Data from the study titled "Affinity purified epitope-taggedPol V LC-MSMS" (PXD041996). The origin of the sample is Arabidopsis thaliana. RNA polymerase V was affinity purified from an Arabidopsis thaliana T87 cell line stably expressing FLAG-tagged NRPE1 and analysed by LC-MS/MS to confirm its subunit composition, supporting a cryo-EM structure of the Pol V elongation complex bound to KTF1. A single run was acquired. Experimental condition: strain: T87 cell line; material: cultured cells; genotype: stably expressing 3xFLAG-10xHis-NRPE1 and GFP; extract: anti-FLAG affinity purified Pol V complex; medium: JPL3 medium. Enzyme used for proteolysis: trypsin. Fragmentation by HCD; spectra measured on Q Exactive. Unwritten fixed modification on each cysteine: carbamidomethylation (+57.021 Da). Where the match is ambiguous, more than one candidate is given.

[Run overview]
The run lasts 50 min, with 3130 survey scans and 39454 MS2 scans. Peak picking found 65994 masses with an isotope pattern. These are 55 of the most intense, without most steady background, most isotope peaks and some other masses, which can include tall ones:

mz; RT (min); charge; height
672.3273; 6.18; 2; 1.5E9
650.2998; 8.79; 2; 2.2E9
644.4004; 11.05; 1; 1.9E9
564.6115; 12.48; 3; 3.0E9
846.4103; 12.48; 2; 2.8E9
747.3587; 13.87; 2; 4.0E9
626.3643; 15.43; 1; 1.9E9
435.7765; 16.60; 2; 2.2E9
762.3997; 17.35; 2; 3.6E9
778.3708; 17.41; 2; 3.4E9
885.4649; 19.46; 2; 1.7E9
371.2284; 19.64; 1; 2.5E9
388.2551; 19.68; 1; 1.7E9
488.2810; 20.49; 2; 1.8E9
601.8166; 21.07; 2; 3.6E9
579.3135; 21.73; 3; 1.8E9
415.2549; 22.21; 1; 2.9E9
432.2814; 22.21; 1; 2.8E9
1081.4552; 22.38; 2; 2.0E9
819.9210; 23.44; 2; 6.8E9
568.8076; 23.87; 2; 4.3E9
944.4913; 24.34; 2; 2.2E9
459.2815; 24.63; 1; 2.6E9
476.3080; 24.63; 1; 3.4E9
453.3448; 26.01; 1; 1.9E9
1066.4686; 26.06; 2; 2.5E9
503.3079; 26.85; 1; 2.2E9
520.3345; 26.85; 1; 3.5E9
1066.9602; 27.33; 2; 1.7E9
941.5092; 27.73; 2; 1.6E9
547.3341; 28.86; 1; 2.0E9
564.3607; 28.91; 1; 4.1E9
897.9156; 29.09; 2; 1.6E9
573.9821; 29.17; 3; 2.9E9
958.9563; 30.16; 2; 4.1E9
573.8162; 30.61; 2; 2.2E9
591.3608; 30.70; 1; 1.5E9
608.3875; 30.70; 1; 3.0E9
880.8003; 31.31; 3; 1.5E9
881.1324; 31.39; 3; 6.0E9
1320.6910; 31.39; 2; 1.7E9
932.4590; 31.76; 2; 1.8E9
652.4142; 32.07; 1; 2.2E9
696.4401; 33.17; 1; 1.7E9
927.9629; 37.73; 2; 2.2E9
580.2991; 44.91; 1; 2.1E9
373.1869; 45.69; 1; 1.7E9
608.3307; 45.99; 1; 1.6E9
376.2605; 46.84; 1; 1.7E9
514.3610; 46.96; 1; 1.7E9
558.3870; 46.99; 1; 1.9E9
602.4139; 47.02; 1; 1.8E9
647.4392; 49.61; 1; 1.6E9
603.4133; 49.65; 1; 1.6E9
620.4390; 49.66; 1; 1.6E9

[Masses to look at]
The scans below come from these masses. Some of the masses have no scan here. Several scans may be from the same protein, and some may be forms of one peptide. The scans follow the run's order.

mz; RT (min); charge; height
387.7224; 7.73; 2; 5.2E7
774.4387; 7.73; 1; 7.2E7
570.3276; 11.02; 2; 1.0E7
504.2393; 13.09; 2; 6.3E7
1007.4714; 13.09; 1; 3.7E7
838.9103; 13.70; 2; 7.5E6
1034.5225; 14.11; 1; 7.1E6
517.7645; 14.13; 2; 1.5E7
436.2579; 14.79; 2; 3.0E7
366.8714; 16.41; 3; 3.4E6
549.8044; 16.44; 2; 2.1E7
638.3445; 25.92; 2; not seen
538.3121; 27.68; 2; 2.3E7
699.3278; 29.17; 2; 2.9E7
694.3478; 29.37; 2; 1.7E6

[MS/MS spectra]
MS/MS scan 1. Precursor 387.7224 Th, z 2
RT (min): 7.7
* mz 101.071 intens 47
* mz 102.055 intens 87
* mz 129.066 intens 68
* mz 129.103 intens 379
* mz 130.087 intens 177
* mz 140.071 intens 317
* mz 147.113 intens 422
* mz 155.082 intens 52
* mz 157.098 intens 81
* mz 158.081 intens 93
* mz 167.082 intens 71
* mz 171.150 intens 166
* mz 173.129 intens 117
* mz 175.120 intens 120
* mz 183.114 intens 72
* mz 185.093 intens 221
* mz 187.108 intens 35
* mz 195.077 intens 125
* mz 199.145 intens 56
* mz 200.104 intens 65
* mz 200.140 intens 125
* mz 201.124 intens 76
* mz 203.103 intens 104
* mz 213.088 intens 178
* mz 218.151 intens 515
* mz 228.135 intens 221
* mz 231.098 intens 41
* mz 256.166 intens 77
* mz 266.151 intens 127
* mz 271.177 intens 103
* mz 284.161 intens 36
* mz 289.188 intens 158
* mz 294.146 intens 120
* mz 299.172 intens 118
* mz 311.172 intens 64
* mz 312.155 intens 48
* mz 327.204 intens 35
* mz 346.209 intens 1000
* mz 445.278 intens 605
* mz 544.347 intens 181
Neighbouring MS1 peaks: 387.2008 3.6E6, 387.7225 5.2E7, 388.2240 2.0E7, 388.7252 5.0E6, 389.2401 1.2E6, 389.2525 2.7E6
Peak labels: 101.071: internal GA-CO, 102.055: a1, 129.066: internal GA, 129.103: y1-H2O, 130.087: y1-NH3, 147.113: y1, 157.098: internal VG, 171.150: internal VV-CO, 199.145: internal VV, 200.104: internal GAA, 200.140: y2-H2O, 201.124: y2-NH3, 203.103: a2, 213.088: b2-H2O, 218.151: y2, 228.135: internal VGA, 231.098: b2, 256.166: internal VVG, 271.177: y3-H2O, 289.188: y3, 299.172: internal VGAA, 312.155: b3-H2O, 327.204: internal VVGA, 346.209: y4, 445.278: y5, 544.347: y6
Peptide matches:
  ETVVGAAK - 99%
From: Thioredoxin H3 (TRX3, Q42403)

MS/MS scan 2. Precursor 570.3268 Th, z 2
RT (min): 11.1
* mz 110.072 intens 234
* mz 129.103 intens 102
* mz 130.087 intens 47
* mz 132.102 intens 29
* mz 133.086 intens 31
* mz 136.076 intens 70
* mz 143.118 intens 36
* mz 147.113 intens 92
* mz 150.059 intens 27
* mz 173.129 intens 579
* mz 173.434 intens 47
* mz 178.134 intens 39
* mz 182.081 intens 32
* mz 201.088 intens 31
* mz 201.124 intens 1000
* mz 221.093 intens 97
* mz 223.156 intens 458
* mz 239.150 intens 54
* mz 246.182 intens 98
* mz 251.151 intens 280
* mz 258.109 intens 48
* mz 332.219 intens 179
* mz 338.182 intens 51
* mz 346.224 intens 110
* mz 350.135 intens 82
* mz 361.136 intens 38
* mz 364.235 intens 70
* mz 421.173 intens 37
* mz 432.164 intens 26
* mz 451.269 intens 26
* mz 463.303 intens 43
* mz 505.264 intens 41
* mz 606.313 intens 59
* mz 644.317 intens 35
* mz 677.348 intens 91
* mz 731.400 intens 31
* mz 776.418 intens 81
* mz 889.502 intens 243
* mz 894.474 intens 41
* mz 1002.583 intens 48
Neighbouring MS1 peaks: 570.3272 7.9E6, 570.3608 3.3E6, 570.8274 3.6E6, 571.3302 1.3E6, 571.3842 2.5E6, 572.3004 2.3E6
Peak labels: 110.072: imm H, 129.103: y1-H2O, 130.087: y1-NH3, 147.113: y1, 223.156: a2, 246.182: y2, 251.151: b2, 346.224: b3-H2O, 361.136: internal TGSD, 364.235: b3, 463.303: b4, 505.264: y5, 606.313: y6, 677.348: y7, 776.418: y8, 889.502: y9, 894.474: b9, 1002.583: y10
Peptide matches:
  HIIVATGSDVK - 99%
From: Dihydrolipoyl dehydrogenase 2, mitochondrial (LPD2, Q9M5K2) (or a close relative)

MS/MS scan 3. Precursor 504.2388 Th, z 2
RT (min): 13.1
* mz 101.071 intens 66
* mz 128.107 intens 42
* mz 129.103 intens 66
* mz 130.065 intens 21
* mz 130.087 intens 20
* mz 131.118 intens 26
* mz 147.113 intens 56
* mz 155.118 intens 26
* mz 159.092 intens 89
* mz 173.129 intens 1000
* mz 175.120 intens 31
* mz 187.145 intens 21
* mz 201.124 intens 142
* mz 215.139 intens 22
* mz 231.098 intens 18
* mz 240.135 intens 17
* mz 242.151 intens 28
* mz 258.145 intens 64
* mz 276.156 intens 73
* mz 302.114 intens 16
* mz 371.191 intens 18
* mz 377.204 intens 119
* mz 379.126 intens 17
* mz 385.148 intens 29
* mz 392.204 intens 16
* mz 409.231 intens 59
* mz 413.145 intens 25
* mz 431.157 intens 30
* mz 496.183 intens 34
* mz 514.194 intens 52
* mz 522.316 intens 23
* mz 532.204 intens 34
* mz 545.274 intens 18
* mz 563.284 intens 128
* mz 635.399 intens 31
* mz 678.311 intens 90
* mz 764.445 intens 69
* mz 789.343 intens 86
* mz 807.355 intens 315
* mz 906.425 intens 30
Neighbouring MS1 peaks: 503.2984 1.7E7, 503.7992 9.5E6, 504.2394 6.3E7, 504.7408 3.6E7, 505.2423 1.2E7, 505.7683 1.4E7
Peak labels: 129.103: y1-H2O, 130.087: y1-NH3, 147.113: y1, 159.092: imm W, 173.129: a2, 201.124: b2, 231.098: internal TE, 258.145: y2-H2O, 276.156: y2, 302.114: internal DW, 377.204: y3, 413.145: internal EDW-H2O, 431.157: internal EDW, 532.204: internal EDWT, 545.274: y4-H2O, 563.284: y4, 678.311: y5, 789.343: y6-H2O, 807.355: y6, 906.425: y7
Peptide matches:
  TVEDWTEK - 99%
From: Thioredoxin H3 (TRX3, Q42403)

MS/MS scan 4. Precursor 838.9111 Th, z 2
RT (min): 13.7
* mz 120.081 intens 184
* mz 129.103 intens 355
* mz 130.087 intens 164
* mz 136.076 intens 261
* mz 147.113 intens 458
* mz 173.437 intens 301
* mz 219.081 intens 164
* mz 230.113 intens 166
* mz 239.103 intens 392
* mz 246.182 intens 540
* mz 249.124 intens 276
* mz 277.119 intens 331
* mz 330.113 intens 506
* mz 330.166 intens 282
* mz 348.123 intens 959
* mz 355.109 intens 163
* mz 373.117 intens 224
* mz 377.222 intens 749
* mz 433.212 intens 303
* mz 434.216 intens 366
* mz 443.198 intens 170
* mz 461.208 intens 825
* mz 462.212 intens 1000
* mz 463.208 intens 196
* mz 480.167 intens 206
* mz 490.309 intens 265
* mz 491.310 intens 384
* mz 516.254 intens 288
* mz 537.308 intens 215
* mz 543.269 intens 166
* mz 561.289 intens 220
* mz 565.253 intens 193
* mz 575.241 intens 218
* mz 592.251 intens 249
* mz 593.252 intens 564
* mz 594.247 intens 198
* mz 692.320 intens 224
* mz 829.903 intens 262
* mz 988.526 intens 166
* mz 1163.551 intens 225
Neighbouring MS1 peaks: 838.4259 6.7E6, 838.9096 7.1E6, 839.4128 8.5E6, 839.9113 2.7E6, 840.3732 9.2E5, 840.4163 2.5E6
Peak labels: 129.103: y1-H2O, 130.087: y1-NH3, 136.076: imm Y, 147.113: y1, 230.113: b2, 246.182: y2, 373.117: b3-NH3, 537.308: y4, 829.903: precursor-H2O++, 988.526: y8
Peptide matches:
  QTCAEVNSHLYQVK - 75%
  another sequence or form - 25%
From: Glutamate--cysteine ligase, chloroplastic (GSH1, P46309), if the peptide is right

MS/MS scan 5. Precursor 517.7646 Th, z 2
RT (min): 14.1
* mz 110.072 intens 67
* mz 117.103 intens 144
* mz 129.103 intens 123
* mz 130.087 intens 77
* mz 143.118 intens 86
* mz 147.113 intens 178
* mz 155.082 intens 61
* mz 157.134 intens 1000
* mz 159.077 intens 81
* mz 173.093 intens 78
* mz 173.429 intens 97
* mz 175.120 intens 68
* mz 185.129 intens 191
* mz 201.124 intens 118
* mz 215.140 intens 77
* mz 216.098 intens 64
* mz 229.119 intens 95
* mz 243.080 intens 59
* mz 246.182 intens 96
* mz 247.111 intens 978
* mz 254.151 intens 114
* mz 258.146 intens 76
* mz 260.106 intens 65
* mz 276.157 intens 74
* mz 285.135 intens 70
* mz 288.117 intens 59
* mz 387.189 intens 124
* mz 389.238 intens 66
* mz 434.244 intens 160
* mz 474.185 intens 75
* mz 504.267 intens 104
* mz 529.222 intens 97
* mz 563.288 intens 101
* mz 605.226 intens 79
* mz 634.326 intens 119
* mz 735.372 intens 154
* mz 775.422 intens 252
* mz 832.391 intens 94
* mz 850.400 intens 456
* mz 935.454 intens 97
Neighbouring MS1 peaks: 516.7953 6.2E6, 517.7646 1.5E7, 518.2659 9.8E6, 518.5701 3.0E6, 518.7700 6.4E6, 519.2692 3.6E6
Peak labels: 129.103: y1-H2O, 130.087: y1-NH3, 147.113: y1, 155.082: internal TA-H2O, 157.134: a2, 173.093: internal TA, 185.129: b2, 201.124: internal ID-CO, 229.119: internal ID, 246.182: y2, 288.117: internal DTA, 434.244: y4, 563.288: y5, 634.326: y6, 735.372: y7, 832.391: y8-H2O, 850.400: y8
Peptide matches:
  AIDTAEGMVK - 99%
From: Dihydrolipoyl dehydrogenase 2, mitochondrial (LPD2, Q9M5K2)

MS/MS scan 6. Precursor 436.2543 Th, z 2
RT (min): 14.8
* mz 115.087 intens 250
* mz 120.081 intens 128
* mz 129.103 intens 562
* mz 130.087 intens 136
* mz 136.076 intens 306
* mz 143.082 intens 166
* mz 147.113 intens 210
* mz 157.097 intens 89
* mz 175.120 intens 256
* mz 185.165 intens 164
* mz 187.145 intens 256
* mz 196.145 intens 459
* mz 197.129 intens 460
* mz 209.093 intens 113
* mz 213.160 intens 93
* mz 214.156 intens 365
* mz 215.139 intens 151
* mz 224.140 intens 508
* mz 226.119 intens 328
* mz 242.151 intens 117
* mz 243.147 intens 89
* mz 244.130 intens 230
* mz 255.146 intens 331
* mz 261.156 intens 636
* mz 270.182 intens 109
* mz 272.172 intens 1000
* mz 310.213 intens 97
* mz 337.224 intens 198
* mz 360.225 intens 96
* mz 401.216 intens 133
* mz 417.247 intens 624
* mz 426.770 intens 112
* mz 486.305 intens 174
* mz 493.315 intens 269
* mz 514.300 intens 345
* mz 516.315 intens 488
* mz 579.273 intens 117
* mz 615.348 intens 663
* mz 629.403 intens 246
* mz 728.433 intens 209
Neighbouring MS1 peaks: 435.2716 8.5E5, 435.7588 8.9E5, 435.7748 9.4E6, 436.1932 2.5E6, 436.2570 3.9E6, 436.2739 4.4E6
Peak labels: 175.120: y1, 255.146: y2-NH3, 272.172: y2, 486.305: y4
Peptide matches:
  QGSLTLPR - 75%
  another sequence or form - 25%
From: ABSCISIC ACID-INSENSITIVE 5-like protein 2 (DPBF3, Q9LES3) (or a close relative), if the peptide is right

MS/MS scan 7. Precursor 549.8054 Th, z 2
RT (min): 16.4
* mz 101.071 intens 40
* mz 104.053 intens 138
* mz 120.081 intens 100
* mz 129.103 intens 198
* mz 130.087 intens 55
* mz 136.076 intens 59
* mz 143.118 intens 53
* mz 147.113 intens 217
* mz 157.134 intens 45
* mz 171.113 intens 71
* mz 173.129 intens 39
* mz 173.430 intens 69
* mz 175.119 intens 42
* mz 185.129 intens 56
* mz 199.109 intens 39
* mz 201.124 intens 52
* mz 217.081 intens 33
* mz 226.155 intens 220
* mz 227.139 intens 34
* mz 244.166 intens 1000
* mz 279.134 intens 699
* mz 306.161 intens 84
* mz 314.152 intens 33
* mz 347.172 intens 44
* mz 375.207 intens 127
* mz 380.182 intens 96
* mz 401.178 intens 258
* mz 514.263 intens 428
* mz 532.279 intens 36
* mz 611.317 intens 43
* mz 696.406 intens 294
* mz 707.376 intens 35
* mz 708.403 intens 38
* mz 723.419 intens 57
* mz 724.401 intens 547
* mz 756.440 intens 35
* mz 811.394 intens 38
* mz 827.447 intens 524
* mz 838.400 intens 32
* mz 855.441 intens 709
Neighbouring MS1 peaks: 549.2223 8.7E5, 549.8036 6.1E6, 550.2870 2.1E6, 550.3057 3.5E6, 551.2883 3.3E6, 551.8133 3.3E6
Peak labels: 104.053: imm M, 129.103: y1-H2O, 130.087: y1-NH3, 147.113: y1, 226.155: y2-H2O, 227.139: y2-NH3, 244.166: y2, 306.161: b5++, 375.207: y3, 401.178: b3, 514.263: b4, 611.317: b5, 696.406: a6, 707.376: b6-NH3, 724.401: b6, 827.447: a7, 855.441: b7
Peptide matches:
  REDIPIMPK - 99%
From: Glutamate--cysteine ligase, chloroplastic (GSH1, P46309)

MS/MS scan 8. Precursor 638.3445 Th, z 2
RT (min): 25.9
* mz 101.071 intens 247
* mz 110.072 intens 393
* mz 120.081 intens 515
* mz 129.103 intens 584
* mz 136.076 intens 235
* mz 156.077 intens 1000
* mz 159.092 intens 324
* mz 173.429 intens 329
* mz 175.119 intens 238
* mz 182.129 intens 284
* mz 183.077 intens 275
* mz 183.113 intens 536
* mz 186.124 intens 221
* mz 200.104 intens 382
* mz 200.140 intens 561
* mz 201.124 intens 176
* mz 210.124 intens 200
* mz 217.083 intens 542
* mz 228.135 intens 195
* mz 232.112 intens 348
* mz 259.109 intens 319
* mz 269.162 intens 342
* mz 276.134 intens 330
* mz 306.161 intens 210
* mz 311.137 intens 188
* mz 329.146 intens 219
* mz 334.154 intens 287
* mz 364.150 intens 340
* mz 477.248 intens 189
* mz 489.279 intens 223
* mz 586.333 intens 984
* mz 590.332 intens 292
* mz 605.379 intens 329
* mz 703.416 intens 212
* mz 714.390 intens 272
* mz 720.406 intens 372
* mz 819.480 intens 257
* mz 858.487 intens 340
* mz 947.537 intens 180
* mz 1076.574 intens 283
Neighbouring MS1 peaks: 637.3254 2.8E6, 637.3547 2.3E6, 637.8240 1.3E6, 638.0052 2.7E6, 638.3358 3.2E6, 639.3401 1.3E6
Peak labels: 101.071: imm Q, 120.081: imm F, 175.119: y1, 183.077: b2-NH3, 200.104: b2, 311.137: b3-H2O, 329.146: b3, 605.379: y5, 720.406: y6, 819.480: y7, 947.537: y8, 1076.574: y9
Peptide matches:
  AQEQVDFIIGR - 90%
From: Polyribonucleotide nucleotidyltransferase 2, mitochondrial (PNP2, Q9S7G6)

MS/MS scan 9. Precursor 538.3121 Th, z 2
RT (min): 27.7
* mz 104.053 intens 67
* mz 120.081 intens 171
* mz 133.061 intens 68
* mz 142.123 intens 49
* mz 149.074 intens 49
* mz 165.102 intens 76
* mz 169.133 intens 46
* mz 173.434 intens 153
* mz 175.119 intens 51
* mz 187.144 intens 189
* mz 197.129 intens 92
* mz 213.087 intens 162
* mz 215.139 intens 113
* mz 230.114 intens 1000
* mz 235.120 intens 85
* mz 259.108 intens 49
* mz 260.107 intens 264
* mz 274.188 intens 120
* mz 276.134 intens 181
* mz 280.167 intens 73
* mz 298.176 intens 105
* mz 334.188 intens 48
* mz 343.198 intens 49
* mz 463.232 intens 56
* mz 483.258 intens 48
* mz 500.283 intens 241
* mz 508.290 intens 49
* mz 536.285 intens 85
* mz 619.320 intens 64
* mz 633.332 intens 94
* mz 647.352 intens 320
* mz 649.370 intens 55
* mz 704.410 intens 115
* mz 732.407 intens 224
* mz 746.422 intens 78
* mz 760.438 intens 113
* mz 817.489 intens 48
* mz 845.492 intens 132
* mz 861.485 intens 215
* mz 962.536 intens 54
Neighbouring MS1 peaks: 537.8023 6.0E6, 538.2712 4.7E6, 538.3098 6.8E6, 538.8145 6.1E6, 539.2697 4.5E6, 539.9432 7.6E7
Peak labels: 120.081: imm F, 175.119: y1, 187.144: a2, 197.129: b2-H2O, 215.139: b2, 274.188: y2, 298.176: b3-H2O, 483.258: y4-NH3, 500.283: y4, 647.352: y5, 760.438: y6, 861.485: y7, 962.536: y8
Peptide matches:
  LTTIFPEVR - 99%
From: Glutamate--cysteine ligase, chloroplastic (GSH1, P46309)

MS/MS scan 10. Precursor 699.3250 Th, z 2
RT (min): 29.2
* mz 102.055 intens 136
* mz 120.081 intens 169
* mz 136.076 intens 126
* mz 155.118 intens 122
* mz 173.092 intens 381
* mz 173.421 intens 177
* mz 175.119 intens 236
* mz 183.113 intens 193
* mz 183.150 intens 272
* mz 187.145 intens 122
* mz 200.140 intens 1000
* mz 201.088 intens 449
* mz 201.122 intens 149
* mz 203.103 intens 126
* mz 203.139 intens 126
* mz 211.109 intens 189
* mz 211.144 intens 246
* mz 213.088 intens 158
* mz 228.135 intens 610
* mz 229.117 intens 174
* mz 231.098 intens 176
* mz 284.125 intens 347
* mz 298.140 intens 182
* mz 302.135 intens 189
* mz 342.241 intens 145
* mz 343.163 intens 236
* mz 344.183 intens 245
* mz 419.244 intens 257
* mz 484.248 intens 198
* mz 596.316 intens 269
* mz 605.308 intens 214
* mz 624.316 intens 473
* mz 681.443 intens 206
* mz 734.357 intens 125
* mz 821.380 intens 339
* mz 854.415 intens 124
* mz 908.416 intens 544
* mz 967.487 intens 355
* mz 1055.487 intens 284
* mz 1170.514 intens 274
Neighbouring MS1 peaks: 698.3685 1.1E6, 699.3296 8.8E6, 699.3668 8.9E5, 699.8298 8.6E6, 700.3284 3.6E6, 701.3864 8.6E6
Peak labels: 102.055: imm E, 120.081: imm F, 173.092: internal EA-CO, 175.119: y1, 200.140: a2, 201.088: internal EA, 201.122: internal LD-CO, 211.109: b2-NH3, 228.135: b2, 229.117: internal LD, 343.163: b3, 419.244: y3, 605.308: y5, 734.357: y6, 821.380: y7, 908.416: y8, 1055.487: y9, 1170.514: y10
Peptide matches:
  NLDFSSEADMIR - 99%
From: Glutamate--cysteine ligase, chloroplastic (GSH1, P46309)

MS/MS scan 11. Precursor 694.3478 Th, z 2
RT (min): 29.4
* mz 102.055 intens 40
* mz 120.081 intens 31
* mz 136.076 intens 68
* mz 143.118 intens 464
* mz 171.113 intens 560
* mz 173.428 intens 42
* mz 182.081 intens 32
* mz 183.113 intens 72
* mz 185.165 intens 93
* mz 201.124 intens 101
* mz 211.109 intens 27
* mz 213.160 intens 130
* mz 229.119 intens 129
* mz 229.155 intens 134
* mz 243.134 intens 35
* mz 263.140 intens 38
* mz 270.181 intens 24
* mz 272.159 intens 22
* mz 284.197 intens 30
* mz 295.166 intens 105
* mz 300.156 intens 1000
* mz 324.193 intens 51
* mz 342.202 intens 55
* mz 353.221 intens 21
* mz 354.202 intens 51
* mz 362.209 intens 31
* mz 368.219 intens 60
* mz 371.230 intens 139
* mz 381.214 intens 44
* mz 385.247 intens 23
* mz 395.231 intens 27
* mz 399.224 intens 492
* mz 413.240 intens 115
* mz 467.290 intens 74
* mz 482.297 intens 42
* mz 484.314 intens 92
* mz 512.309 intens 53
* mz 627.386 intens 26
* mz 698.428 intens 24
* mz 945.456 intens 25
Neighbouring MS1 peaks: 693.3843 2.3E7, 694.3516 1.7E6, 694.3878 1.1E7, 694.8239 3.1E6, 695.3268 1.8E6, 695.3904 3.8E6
Peak labels: 102.055: imm E, 201.124: a2, 211.109: b2-H2O, 229.119: b2, 324.193: b3-H2O, 342.202: b3, 945.456: y8
Peptide matches:
  LDLTADWTPAER - 25%
  another sequence or form - 75%
From: Glutamate--cysteine ligase, chloroplastic (GSH1, P46309), if the peptide is right

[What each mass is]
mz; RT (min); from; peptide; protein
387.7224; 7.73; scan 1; ETVVGAAK; TRX3
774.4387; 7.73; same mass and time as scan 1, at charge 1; ETVVGAAK; TRX3
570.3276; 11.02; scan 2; HIIVATGSDVK; LPD2 (or a close relative)
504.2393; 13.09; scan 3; TVEDWTEK; TRX3
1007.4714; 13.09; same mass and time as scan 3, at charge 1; TVEDWTEK; TRX3
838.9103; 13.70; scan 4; QTCAEVNSHLYQVK (uncertain); GSH1, if the peptide is right
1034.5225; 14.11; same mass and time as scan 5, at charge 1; AIDTAEGMVK; LPD2
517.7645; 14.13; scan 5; AIDTAEGMVK; LPD2
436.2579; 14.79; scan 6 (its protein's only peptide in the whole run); QGSLTLPR (uncertain); DPBF3 (or a close relative), if the peptide is right (rests on one peptide)
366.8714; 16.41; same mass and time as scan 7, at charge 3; REDIPIMPK; GSH1
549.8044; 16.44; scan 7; REDIPIMPK; GSH1
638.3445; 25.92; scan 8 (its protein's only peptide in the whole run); AQEQVDFIIGR; PNP2 (rests on one peptide)
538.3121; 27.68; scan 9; LTTIFPEVR; GSH1
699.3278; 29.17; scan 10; NLDFSSEADMIR; GSH1
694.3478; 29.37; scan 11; LDLTADWTPAER (only a guess); GSH1, if the peptide is right

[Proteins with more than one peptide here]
- Scans 1 and 3: 2 peptides of Thioredoxin H3 (TRX3, Q42403). These scans cover residues 12-19 and 94-101 of its 118 residues.
- Scans 2 and 5: 2 peptides of Dihydrolipoyl dehydrogenase 2, mitochondrial (LPD2, Q9M5K2). These scans cover residues 179-189 and 430-439 of its 507 residues. 1 of the peptides could also come from a close relative.
- Scans 7, 9 and 10: 3 peptides of Glutamate--cysteine ligase, chloroplastic (GSH1, P46309). These scans cover residues 218-226, 256-267 and 379-387 of its 522 residues. Scans 4 and 11 may belong here too.